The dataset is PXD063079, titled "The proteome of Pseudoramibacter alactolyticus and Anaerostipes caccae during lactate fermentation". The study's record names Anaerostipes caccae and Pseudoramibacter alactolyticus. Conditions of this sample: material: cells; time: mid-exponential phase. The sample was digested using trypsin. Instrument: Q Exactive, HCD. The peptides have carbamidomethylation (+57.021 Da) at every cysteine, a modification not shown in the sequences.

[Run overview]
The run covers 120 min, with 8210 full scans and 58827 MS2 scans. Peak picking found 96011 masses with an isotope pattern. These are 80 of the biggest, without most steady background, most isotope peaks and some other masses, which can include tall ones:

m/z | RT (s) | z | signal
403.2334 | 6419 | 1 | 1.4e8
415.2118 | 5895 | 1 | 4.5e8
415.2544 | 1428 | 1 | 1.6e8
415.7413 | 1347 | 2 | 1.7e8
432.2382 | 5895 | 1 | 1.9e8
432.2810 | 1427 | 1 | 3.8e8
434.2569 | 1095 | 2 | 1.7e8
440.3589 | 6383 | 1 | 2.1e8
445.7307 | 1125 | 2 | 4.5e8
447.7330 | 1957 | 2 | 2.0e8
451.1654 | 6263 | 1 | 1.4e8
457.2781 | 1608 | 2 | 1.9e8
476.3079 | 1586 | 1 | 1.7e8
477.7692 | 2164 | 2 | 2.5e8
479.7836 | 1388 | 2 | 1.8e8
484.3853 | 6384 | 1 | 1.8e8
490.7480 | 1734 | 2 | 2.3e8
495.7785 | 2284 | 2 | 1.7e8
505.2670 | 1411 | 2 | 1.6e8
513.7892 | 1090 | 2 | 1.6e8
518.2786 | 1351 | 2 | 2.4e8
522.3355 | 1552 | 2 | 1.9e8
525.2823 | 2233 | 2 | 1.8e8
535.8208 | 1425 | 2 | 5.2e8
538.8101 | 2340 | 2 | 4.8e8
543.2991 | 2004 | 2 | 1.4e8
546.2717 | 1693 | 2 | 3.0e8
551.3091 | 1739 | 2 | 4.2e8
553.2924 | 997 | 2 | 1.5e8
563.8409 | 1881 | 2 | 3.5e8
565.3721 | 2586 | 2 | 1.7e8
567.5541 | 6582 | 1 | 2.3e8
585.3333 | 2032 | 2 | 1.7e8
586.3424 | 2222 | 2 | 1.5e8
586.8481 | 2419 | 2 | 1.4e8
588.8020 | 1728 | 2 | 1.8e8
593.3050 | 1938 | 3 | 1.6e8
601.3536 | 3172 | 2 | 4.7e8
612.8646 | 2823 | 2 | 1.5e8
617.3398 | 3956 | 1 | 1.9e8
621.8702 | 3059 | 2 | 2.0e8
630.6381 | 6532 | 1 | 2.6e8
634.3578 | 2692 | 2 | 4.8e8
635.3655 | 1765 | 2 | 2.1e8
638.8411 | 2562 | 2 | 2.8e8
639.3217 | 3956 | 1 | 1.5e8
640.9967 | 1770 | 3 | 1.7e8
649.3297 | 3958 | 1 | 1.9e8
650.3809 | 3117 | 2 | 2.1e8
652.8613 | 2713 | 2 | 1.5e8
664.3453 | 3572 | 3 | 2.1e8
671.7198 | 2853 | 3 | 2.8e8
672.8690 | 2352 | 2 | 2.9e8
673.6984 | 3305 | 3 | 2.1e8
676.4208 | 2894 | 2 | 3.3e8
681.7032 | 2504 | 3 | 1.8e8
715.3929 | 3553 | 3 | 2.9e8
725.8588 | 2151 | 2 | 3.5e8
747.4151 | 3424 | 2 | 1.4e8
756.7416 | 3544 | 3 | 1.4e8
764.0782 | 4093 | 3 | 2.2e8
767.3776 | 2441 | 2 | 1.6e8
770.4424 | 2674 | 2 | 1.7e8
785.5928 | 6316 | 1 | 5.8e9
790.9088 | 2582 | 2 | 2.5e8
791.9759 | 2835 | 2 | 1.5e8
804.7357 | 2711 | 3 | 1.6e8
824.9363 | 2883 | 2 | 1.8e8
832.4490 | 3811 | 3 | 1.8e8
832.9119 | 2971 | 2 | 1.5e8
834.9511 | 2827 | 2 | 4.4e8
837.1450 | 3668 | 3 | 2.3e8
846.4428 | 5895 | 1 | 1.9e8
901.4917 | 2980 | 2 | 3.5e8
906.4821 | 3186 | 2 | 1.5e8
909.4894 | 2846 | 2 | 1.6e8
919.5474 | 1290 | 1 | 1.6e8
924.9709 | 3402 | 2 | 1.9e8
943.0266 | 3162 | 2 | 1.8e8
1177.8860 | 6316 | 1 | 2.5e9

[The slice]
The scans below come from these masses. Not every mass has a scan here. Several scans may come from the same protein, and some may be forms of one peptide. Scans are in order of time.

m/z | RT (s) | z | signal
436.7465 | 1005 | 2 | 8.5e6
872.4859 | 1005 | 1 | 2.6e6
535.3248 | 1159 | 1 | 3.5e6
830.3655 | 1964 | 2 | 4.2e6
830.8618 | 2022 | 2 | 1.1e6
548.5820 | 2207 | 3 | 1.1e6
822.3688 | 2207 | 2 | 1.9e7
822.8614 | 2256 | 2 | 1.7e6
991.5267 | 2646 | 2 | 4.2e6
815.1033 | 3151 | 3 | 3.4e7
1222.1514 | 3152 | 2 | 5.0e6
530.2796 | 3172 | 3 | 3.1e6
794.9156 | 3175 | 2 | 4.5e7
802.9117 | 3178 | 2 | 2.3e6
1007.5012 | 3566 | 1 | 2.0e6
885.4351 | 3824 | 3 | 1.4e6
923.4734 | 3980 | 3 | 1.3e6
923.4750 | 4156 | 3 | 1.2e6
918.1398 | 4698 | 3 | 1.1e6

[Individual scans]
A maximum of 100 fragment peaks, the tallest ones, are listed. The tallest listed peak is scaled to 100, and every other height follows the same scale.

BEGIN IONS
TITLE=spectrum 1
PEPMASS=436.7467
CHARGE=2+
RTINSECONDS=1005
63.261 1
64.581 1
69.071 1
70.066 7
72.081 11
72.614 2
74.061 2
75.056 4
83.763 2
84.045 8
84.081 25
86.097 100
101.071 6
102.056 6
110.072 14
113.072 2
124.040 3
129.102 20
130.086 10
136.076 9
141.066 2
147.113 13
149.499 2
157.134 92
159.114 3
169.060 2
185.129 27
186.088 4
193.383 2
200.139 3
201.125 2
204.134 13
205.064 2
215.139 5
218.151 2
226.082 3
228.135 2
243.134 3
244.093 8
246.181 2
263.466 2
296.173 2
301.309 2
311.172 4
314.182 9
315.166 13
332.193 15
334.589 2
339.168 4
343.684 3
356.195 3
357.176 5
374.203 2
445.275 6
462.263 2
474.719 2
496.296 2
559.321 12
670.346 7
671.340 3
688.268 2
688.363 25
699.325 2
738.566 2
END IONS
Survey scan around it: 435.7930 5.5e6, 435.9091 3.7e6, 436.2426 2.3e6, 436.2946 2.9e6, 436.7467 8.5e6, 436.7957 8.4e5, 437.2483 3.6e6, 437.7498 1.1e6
Fragment ions:
86.10,L/I immonium
157.13,a2
185.13,b2
688.36,y6
84.08,K-NH3 immonium
129.10,y1-H2O
332.19,y3
147.11,y1
204.13,y2
315.17,y3-NH3
559.32,y5
130.09,y1-NH3
314.18,y3-H2O
244.09,int EN
84.05,E-H2O immonium
670.35,y6-H2O
102.06,E immonium
101.07,Q immonium
445.28,y4
357.18,int LEN
215.14,int LE-CO
339.17,int LEN-H2O
186.09,int QG
200.14,int NI-CO
226.08,int EN-H2O
243.13,int LE
356.20,int NIQ
671.34,y6-NH3
228.14,int NI
First choice: ALENIQGK [high, 99%]
From: Pyruvate, phosphate dikinase (ppdK, B0MAG9, Anaerostipes caccae)

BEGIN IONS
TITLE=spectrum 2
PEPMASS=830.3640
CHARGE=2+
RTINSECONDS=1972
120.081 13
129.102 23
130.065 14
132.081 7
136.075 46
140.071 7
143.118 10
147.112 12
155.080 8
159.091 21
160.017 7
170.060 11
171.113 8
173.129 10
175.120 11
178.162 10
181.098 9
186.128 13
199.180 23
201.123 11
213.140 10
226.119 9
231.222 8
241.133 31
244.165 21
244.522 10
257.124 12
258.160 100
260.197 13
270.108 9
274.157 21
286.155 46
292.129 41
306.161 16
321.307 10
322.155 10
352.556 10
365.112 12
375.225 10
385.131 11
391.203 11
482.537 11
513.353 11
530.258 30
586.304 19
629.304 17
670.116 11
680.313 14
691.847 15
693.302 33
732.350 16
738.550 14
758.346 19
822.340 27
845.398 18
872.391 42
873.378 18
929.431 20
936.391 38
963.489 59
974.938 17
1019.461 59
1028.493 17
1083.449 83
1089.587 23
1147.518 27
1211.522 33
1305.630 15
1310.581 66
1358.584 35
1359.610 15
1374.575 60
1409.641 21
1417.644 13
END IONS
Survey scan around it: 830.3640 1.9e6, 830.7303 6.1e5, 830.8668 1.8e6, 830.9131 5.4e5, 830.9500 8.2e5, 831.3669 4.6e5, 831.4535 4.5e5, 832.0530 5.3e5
Fragment ions:
258.16,a2
1083.45,y9
1310.58,y11-CH4SO
1374.58,y11
1019.46,y9-CH4SO
286.16,b2
136.08,Y immonium
872.39,y8-CH4SO
936.39,y8
1211.52,y10
693.30,y6
1147.52,y10-CH4SO
822.34,y7
1409.64,y12-CH4SO
159.09,W immonium
758.35,y7-CH4SO
629.30,y6-CH4SO
120.08,F immonium
175.12,y1
322.16,y2
First choice: WVYQFNEGNAEM[+15.9949]R [high, 99%]
From: Pyruvate, phosphate dikinase (ppdK, B0MAG9, Anaerostipes caccae)

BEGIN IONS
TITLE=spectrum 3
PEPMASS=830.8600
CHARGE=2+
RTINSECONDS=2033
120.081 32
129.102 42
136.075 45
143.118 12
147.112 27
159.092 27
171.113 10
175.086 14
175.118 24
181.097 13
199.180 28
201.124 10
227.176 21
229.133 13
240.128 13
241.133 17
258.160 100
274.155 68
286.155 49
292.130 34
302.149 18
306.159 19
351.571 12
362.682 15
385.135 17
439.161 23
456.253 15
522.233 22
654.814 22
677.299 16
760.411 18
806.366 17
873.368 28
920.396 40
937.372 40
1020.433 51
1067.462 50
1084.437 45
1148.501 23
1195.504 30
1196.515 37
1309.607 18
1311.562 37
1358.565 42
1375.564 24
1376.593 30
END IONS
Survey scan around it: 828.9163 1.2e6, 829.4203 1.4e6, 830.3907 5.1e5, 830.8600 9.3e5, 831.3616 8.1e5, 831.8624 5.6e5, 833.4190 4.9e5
Fragment ions:
258.16,a2
1020.43,y9-CH4SO
286.16,b2
136.08,Y immonium
1084.44,y9
937.37,y8
1311.56,y11-CH4SO
120.08,F immonium
873.37,y8-CH4SO
159.09,W immonium
175.12,y1
1375.56,y11
1148.50,y10-CH4SO
522.23,y4
First choice: WVYQFNEGN[+0.9840]AEM[+15.9949]R [low, 50%]; or WVYQFN[+0.9840]EGNAEM[+15.9949]R [very low, 15%]; or other [very low, 35%]
The peaks do not settle the modification site.
From: Pyruvate, phosphate dikinase (ppdK, B0MAG9, Anaerostipes caccae), if the peptide is right

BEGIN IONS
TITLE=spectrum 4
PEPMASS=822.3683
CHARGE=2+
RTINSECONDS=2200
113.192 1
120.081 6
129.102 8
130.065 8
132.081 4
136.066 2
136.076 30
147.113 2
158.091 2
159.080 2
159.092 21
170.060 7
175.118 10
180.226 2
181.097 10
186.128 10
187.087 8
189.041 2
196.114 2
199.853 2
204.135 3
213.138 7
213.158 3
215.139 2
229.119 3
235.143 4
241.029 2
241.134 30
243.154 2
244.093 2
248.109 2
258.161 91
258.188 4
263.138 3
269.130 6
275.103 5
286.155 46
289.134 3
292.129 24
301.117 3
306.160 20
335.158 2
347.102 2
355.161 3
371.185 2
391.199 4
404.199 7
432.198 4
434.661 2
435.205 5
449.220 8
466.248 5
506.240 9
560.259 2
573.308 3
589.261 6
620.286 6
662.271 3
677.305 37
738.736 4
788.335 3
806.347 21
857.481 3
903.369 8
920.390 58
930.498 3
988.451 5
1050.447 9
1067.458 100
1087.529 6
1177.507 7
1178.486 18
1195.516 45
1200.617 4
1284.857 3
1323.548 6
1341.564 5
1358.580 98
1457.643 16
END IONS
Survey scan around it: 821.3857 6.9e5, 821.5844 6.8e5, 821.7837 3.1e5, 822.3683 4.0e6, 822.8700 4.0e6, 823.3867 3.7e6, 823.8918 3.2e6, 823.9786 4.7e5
Against scan 2, this peptide measures about 15.99 Da lighter. Shared peaks include scan 2's b2 and y1. Shifted by that mass: that scan's y2 to 306.16, y6 to 677.31, y7 to 806.35, y8 to 920.39, y9 to 1067.46.
Fragment ions:
1067.46,y9
1358.58,y11
258.16,a2
920.39,y8
286.16,b2
1195.52,y10
677.31,y6
136.08,Y immonium
292.13,int YQ
806.35,y7
159.09,W immonium
306.16,y2
1178.49,y10-NH3
1457.64,y12
175.12,y1
506.24,y4
449.22,b3
903.37,y8-NH3
1177.51,y10-H2O
589.26,y10-H2O²⁺
620.29,y5
120.08,F immonium
1341.56,y11-NH3
435.21,y3
235.14,int VY-CO
391.20,int VYQ
788.34,y7-H2O
289.13,y2-NH3
301.12,int NEG
263.14,int VY
244.09,int NE
158.09,y1-NH3
First choice: WVYQFNEGNAEMR [high, 99%]
From: Pyruvate, phosphate dikinase (ppdK, B0MAG9, Anaerostipes caccae)

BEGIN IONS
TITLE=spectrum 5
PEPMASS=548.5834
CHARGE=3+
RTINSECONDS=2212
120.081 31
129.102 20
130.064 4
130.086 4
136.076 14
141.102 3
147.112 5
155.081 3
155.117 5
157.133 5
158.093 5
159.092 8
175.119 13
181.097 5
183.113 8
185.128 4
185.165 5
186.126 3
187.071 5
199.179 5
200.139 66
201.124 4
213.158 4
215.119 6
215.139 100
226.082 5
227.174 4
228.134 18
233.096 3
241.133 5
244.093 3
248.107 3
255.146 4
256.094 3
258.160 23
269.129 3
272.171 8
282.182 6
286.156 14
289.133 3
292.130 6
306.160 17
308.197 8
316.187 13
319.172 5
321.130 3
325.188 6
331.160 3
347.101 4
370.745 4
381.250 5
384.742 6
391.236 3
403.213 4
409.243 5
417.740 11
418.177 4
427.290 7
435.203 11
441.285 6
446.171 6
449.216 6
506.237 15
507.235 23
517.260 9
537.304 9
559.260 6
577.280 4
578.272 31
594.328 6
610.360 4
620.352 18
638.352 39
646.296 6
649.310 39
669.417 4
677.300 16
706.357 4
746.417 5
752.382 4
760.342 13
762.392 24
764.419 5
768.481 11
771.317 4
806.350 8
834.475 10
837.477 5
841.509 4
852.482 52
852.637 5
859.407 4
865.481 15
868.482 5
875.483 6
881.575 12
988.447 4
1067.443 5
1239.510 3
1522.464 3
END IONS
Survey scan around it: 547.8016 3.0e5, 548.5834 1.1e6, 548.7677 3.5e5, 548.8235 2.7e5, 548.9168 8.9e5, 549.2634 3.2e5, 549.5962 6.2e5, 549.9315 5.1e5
The same neutral mass as scan 4, in a different charge state and at about the same time. Shared peaks include scan 4's b3, y1, y2, y3, y4, y6, y7 and y9.
Fragment ions:
120.08,F immonium
258.16,a2
306.16,y2
677.30,y6
506.24,y4
286.16,b2
136.08,Y immonium
175.12,y1
435.20,y3
159.09,W immonium
806.35,y7
449.22,b3
559.26,b4-H2O
158.09,y1-NH3
1067.44,y9
418.18,y3-NH3
577.28,b4
289.13,y2-NH3
First choice: WVYQFNEGNAEMR [high, 99%]
From: Pyruvate, phosphate dikinase (ppdK, B0MAG9, Anaerostipes caccae)
Likely interfering peptide: ADCVIVEVNENMPR, 3+, precursor 549.26. Ions: b2 187.07, y2 272.17, b3 347.10, y3 403.21, b4 446.17, y5 646.30, y6 760.34, y7 859.41, y8 988.45

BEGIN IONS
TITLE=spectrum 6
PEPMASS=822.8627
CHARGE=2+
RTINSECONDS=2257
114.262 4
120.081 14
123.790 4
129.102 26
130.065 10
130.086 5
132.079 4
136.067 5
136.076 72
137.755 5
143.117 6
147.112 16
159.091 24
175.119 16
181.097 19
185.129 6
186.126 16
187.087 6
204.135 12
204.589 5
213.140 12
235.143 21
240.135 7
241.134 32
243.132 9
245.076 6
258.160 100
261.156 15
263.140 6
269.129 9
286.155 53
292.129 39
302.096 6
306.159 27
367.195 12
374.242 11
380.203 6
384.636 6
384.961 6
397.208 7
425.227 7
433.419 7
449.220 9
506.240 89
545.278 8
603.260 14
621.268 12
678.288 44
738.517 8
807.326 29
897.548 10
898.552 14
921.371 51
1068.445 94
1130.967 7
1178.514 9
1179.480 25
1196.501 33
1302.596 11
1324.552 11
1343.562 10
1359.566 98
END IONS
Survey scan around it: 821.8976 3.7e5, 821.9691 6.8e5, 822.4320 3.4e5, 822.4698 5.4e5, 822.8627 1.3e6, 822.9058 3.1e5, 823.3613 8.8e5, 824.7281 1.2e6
Against scan 5, this peptide measures about 0.98 Da heavier. Shared peaks include that scan's b2, b3, y1, y2 and y4. Shifted by that mass: scan 5's y6 to 678.29, y7 to 807.33, y9 to 1068.45.
Fragment ions:
258.16,a2
1359.57,y11
1068.45,y9
506.24,y4
136.08,Y immonium
286.16,b2
921.37,y8
678.29,y6
292.13,int YQ
1196.50,y10
807.33,y7
306.16,y2
1179.48,y10-NH3
159.09,W immonium
235.14,int VY-CO
175.12,y1
120.08,F immonium
603.26,y5-H2O
621.27,y5
449.22,b3
302.10,int EGN[+0.9840]
263.14,int VY
First choice: WVYQFNEGN[+0.9840]AEMR [high, 99%]
From: Pyruvate, phosphate dikinase (ppdK, B0MAG9, Anaerostipes caccae)

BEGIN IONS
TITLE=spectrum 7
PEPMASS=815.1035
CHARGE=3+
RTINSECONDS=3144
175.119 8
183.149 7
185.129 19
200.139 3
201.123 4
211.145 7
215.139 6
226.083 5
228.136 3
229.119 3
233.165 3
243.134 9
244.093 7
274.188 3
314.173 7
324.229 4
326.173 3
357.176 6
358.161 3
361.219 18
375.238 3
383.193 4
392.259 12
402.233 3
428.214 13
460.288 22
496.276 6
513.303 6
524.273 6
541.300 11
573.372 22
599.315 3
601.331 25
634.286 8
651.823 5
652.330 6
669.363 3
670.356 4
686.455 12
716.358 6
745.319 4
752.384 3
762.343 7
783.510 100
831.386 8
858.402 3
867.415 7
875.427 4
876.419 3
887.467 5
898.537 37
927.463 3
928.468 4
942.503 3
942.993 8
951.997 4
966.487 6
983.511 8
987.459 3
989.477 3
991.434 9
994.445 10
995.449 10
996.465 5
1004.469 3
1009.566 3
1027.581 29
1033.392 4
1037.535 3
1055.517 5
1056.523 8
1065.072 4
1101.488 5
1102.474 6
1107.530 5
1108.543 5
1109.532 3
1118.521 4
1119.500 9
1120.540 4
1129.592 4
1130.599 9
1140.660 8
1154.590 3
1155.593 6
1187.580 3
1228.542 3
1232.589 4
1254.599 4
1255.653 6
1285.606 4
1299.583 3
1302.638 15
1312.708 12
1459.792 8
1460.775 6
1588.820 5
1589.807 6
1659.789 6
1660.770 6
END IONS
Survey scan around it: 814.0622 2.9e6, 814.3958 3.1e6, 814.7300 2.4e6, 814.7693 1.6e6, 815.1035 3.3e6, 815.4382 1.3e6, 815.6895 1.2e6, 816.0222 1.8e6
Fragment ions:
783.51,y7
898.54,y8
1027.58,y9
460.29,y4
573.37,y5
185.13,b2
361.22,y3
1302.64,b12
428.21,b4
392.26,y7²⁺
686.46,y6
1312.71,y12
541.30,b5
1130.60,b10
243.13,int LE
942.99,y17-NH3²⁺
175.12,y1
983.51,b9
1140.66,y10
1459.79,y13
244.09,int EN
314.17,b3
211.15,int PL
183.15,int PL-CO
513.30,a5
215.14,int LE-CO
357.18,int LEN
652.33,b6-NH3
1659.79,b15
524.27,b5-NH3
966.49,b9-NH3
887.47,y16²⁺
1588.82,y14
226.08,int EN-H2O
651.82,b12²⁺
1285.61,b12-NH3
324.23,int PLL
1129.59,y20²⁺
1065.07,y19²⁺
201.12,int DL-CO
942.50,y17-H2O²⁺
326.17,int DPL
200.14,int NI-CO
358.16,int DLE
1009.57,y9-H2O
229.12,int DL
228.14,int NI
669.36,b6
274.19,y2
First choice: ALENIQGKEFGDLEDPLLVSVR as its M+1 isotope [high, 99%]
From: Pyruvate, phosphate dikinase (ppdK, B0MAG9, Anaerostipes caccae)

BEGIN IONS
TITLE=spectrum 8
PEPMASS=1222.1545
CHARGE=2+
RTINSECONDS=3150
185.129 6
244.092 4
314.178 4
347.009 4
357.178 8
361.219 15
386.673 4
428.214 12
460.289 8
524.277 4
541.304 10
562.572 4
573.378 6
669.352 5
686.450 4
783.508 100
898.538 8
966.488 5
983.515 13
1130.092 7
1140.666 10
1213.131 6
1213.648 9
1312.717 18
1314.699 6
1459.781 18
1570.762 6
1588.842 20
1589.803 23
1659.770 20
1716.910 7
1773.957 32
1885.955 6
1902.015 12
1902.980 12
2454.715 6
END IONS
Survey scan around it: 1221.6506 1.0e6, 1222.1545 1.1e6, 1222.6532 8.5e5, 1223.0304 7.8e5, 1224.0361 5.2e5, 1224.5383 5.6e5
Fragment ions:
783.51,y7
1773.96,y16
1588.84,y14
1659.77,b15
1459.78,y13
1312.72,y12
361.22,y3
983.52,b9
428.21,b4
1902.02,y17
1140.67,y10
541.30,b5
357.18,int LEN
460.29,y4
898.54,y8
1716.91,y15
1213.13,precursor-NH3²⁺
185.13,b2
573.38,y5
966.49,b9-NH3
669.35,b6
524.28,b5-NH3
686.45,y6
244.09,int EN
First choice: ALENIQGKEFGDLEDPLLVSVR as its M+1 isotope [high, 99%]
From: Pyruvate, phosphate dikinase (ppdK, B0MAG9, Anaerostipes caccae)

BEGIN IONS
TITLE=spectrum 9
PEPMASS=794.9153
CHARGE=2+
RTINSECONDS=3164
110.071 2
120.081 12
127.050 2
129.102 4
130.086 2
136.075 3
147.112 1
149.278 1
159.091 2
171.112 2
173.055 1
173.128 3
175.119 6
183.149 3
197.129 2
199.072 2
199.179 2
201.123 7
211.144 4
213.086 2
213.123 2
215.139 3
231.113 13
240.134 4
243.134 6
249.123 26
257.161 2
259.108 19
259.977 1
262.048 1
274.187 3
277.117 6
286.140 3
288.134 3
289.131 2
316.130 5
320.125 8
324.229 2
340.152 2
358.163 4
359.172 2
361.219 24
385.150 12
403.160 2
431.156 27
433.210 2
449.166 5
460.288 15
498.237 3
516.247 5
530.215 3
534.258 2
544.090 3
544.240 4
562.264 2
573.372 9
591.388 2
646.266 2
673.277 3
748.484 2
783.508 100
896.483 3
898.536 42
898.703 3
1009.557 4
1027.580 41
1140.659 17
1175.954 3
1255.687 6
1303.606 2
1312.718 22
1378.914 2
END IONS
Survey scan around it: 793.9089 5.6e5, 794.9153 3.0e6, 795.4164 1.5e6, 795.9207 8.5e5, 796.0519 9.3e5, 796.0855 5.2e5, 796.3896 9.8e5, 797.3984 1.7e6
Fragment ions:
783.51,y7
898.54,y8
1027.58,y9
431.16,b4-H2O
249.12,a2
361.22,y3
1312.72,y12
259.11,b2-H2O
1140.66,y10
460.29,y4
120.08,F immonium
573.37,y5
320.13,int FGD
175.12,y1
277.12,b2
1255.69,y11
243.13,int LE
449.17,b4
316.13,b3-H2O
544.24,b5-H2O
358.16,int DLE
211.14,int PL
286.14,int GDL
215.14,int LE-CO
183.15,int PL-CO
673.28,b6-H2O
274.19,y2
324.23,int PLL
433.21,int FGDL
213.09,int DP
340.15,int DLE-H2O
257.16,y2-NH3
173.06,int GD
First choice: EFGDLEDPLLVSVR [high, 99%]
From: Pyruvate, phosphate dikinase (ppdK, B0MAG9, Anaerostipes caccae)

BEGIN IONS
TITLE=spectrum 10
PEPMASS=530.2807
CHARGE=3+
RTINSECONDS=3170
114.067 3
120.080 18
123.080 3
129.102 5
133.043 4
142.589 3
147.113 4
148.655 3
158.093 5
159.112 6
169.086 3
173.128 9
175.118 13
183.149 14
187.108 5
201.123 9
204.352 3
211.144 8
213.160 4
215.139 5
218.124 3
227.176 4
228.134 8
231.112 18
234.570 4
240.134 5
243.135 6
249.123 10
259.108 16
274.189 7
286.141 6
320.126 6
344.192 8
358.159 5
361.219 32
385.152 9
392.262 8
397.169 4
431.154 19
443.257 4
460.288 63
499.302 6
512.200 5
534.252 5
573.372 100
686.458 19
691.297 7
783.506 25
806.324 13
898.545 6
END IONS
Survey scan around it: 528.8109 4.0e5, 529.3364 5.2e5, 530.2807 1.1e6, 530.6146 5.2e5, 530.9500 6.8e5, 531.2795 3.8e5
Same neutral mass as scan 9, in a different charge state and at about the same time. Recurring here: scan 9's y1, y2, y3, y4, y5, y7 and y8.
Fragment ions:
573.37,y5
460.29,y4
361.22,y3
783.51,y7
686.46,y6
431.15,b4-H2O
120.08,F immonium
259.11,b2-H2O
183.15,int PL-CO
806.32,b7
175.12,y1
249.12,a2
211.14,int PL
344.19,y3-NH3
392.26,y7²⁺
274.19,y2
691.30,b6
159.11,int VS-CO
286.14,int GDL
320.13,int FGD
898.55,y8
243.14,int LE
358.16,int DLE
215.14,int LE-CO
187.11,int VS
158.09,y1-NH3
443.26,y4-NH3
227.18,int LL
213.16,int LV
First choice: EFGDLEDPLLVSVR [high, 99%]
From: Pyruvate, phosphate dikinase (ppdK, B0MAG9, Anaerostipes caccae)

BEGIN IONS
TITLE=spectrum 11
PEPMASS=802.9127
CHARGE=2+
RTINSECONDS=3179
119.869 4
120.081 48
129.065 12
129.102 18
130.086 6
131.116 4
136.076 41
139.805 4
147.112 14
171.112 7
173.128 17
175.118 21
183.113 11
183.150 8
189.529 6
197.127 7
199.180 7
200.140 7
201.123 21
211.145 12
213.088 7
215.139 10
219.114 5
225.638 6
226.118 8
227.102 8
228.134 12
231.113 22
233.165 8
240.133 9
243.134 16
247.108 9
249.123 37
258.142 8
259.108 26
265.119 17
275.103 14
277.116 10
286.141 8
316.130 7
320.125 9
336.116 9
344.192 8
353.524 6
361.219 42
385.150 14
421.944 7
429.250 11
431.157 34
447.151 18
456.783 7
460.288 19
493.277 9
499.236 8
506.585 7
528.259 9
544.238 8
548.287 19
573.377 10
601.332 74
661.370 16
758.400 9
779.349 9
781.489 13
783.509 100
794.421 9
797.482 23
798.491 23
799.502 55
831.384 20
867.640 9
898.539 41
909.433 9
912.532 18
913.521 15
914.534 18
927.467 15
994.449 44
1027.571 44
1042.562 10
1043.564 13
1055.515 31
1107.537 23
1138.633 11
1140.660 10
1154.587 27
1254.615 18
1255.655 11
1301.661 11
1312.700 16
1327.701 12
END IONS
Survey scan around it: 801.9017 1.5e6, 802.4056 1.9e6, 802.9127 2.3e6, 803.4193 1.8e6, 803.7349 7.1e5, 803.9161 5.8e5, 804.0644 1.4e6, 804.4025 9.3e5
Compared with scan 10, the neutral mass is about 15.99 Da heavier. The peaks in common include that scan's y1, y3, y4 and y5. Moved by the same mass: that scan's y7 to 799.50, y8 to 914.53.
Fragment ions:
799.50,y7
120.08,F immonium
361.22,y3
249.12,a2
431.16,b4-H2O
259.11,b2-H2O
175.12,y1
460.29,y4
914.53,y8
1043.56,y9
781.49,y7-H2O
1138.63,y10-H2O
573.38,y5
277.12,b2
320.13,int FGD
544.24,b5-H2O
286.14,int GDL
344.19,y3-NH3
316.13,b3-H2O
First choice: EFGDLEDP[+15.9949]LLVSVR [low, 55%]; or other [low, 45%]
From: Pyruvate, phosphate dikinase (ppdK, B0MAG9, Anaerostipes caccae), if the peptide is right

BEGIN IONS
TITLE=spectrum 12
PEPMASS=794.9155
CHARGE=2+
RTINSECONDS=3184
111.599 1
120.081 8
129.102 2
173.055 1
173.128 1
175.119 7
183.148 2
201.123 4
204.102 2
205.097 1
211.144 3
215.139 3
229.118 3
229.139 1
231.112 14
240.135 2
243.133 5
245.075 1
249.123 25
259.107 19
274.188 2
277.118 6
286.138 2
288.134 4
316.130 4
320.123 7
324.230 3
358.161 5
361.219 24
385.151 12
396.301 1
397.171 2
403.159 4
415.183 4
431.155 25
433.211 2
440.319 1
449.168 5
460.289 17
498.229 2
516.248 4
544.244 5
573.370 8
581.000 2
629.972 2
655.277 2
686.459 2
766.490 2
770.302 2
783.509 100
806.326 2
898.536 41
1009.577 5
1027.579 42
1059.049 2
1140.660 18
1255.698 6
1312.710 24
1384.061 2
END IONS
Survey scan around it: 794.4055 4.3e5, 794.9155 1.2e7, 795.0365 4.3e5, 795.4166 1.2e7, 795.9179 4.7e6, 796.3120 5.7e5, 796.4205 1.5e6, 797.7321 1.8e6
The same precursor as scan 9 and at about the same time. Recurring here: that scan's y4, y5, y7, y8, y9, y10, y11 and y12.
Fragment ions:
783.51,y7
1027.58,y9
898.54,y8
249.12,a2
431.16,b4-H2O
361.22,y3
1312.71,y12
259.11,b2-H2O
1140.66,y10
460.29,y4
573.37,y5
120.08,F immonium
320.12,int FGD
175.12,y1
1255.70,y11
277.12,b2
449.17,b4
1009.58,y9-H2O
544.24,b5-H2O
358.16,int DLE
243.13,int LE
201.12,int DL-CO
316.13,b3-H2O
415.18,int GDLE
211.14,int PL
215.14,int LE-CO
229.12,int DL
324.23,int PLL
686.46,y6
286.14,int GDL
433.21,int FGDL
806.33,b7
766.49,y7-NH3
274.19,y2
183.15,int PL-CO
173.06,int GD
205.10,int FG
245.08,int ED
First choice: EFGDLEDPLLVSVR [high, 99%]
From: Pyruvate, phosphate dikinase (ppdK, B0MAG9, Anaerostipes caccae)

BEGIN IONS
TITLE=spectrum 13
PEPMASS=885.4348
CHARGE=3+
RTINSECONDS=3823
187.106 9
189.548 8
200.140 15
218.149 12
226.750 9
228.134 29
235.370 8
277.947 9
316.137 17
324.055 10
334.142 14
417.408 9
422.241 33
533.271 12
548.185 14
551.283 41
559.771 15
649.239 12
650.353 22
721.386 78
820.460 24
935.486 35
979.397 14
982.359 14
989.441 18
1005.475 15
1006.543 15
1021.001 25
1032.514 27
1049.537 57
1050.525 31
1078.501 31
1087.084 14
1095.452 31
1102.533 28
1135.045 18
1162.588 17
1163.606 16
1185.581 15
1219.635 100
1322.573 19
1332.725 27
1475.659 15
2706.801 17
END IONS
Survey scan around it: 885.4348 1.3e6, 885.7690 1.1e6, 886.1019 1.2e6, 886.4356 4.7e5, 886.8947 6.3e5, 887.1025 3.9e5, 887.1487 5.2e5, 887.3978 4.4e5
Fragment ions:
1219.64,y12
721.39,y7
1049.54,y10
551.28,y5
935.49,y9
422.24,y4
1095.45,b10
228.13,int LN
1032.51,y10-NH3
1332.73,y13
820.46,y8
650.35,y6
1322.57,b12
316.14,b3-H2O
1162.59,y11
1475.66,b14-NH3
200.14,y2-H2O
548.19,int PGMM[+15.9949]D
334.14,b3
982.36,b9
218.15,y2
533.27,y5-H2O
187.11,b2
First choice: VSM[+15.9949]PGMM[+15.9949]DTILNLGLNDVAVEGFAK [low, 50%]; or VSM[+15.9949]PGM[+15.9949]MDTILNLGLNDVAVEGFAK [low, 45%]
The peaks do not settle the modification site.
From: Pyruvate, phosphate dikinase (ppdK, B0MAG9, Anaerostipes caccae)

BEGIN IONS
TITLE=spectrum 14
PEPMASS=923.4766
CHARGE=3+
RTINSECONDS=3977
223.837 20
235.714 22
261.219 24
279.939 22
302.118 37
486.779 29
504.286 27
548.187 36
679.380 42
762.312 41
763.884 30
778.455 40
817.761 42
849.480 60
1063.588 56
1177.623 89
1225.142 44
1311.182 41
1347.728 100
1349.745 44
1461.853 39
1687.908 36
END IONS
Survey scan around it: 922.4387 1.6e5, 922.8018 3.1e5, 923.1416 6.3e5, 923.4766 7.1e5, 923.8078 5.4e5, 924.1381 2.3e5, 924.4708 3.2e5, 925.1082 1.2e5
Fragment ions:
1347.73,y13
1177.62,y11
849.48,y8
1063.59,y10
1225.14,y23²⁺
679.38,y6
778.46,y7
302.12,int MP[+15.9949]G
548.19,int P[+15.9949]GMMD
1687.91,y16
First choice: VSMP[+15.9949]GMMDTILNLGLNDVAVEGFAKK as its M+2 isotope [very low, 35%]; or VSMPGMM[+15.9949]DTILNLGLNDVAVEGFAKK as its M+2 isotope [very low, 25%]; or VSMPGM[+15.9949]MDTILNLGLNDVAVEGFAKK as its M+2 isotope [very low, 25%]; or other [very low, 15%]
The peaks do not settle the modification site.
From: Pyruvate, phosphate dikinase (ppdK, B0MAG9, Anaerostipes caccae)

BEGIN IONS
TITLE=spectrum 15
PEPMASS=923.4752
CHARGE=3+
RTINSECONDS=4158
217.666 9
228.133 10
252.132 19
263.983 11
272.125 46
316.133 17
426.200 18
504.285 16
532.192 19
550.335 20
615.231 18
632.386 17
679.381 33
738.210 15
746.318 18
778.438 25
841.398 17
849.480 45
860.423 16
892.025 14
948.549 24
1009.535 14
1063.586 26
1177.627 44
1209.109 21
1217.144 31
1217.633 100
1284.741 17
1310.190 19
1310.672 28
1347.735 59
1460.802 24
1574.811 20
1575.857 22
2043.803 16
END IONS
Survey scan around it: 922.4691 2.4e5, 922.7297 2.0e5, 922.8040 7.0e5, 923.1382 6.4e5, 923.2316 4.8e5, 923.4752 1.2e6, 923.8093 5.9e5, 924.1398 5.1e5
Fragment ions:
1347.74,y13
849.48,y8
1177.63,y11
679.38,y6
1217.14,y23²⁺
1063.59,y10
778.44,y7
1460.80,y14
948.55,y9
550.34,y5
532.19,int PGMMD
316.13,b3-H2O
892.03,y17-H2O²⁺
228.13,int LN
First choice: VSM[+15.9949]PGMMDTILNLGLNDVAVEGFAKK as its M+2 isotope [low, 45%]; or VSM[+15.9949]PGMMDTILN[+0.9840]LGLNDVAVEGFAKK as its M+1 isotope [low, 40%]; or other [very low, 15%]
A deamidated peptide is hard to tell from a heavier isotope of the unmodified one.
From: Pyruvate, phosphate dikinase (ppdK, B0MAG9, Anaerostipes caccae)

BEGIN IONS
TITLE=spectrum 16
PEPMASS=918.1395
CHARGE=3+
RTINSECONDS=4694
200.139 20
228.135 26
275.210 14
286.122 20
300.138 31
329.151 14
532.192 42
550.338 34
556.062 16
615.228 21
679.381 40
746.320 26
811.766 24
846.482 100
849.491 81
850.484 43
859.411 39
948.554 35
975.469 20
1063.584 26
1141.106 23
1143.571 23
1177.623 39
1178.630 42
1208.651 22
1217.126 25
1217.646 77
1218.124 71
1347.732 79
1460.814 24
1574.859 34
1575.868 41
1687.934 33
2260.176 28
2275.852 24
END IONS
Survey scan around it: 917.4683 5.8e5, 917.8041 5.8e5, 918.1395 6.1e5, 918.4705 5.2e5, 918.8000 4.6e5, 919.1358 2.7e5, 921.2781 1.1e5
Fragment ions:
849.49,y8
1347.73,y13
532.19,int PGMMD
1178.63,y11 M+1
1575.87,y15 M+1
679.38,y6
1177.62,y11
948.55,y9
550.34,y5
1574.86,y15
1687.93,y16
300.14,b3-H2O
1063.58,y10
1217.13,y23²⁺
1460.81,y14
286.12,int MPG
275.21,y2
First choice: VSMPGMMDTILNLGLNDVAVEGFAKK as its M+2 isotope [fairly high, 90%]
From: Pyruvate, phosphate dikinase (ppdK, B0MAG9, Anaerostipes caccae)

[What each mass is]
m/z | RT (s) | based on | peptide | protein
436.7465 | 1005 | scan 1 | ALENIQGK | ppdK
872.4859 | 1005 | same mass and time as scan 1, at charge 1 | ALENIQGK | ppdK
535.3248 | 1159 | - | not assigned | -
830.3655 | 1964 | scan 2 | WVYQFNEGNAEM[+15.9949]R | ppdK
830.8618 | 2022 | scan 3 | WVYQFNEGN[+0.9840]AEM[+15.9949]R (only a guess) | ppdK, if the peptide is right
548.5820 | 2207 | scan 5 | WVYQFNEGNAEMR | ppdK
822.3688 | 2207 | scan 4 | WVYQFNEGNAEMR | ppdK
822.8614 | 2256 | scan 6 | WVYQFNEGN[+0.9840]AEMR | ppdK
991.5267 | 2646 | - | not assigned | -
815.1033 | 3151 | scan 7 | ALENIQGKEFGDLEDPLLVSVR as its M+1 isotope | ppdK
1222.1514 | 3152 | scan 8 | ALENIQGKEFGDLEDPLLVSVR as its M+1 isotope | ppdK
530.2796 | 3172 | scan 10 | EFGDLEDPLLVSVR | ppdK
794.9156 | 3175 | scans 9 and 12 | EFGDLEDPLLVSVR | ppdK
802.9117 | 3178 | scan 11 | EFGDLEDP[+15.9949]LLVSVR (uncertain) | ppdK, if the peptide is right
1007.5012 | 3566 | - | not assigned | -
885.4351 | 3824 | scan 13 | VSM[+15.9949]PGMM[+15.9949]DTILNLGLNDVAVEGFAK (site uncertain) | ppdK
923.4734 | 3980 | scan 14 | VSMP[+15.9949]GMMDTILNLGLNDVAVEGFAKK as its M+2 isotope (site uncertain) | ppdK
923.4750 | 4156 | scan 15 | VSM[+15.9949]PGMMDTILNLGLNDVAVEGFAKK as its M+2 isotope (uncertain) | ppdK
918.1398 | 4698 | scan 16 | VSMPGMMDTILNLGLNDVAVEGFAKK as its M+2 isotope | ppdK

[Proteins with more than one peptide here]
- Scans 1, 2, 4, 5, 6, 7, 8, 9, 10, 12, 13, 14, 15 and 16: 6 peptides of Pyruvate, phosphate dikinase (ppdK, B0MAG9, Anaerostipes caccae). These scans cover residues 5-17, 72-93 and 98-123 of its 874 residues. Scans 3 and 11 may belong here too.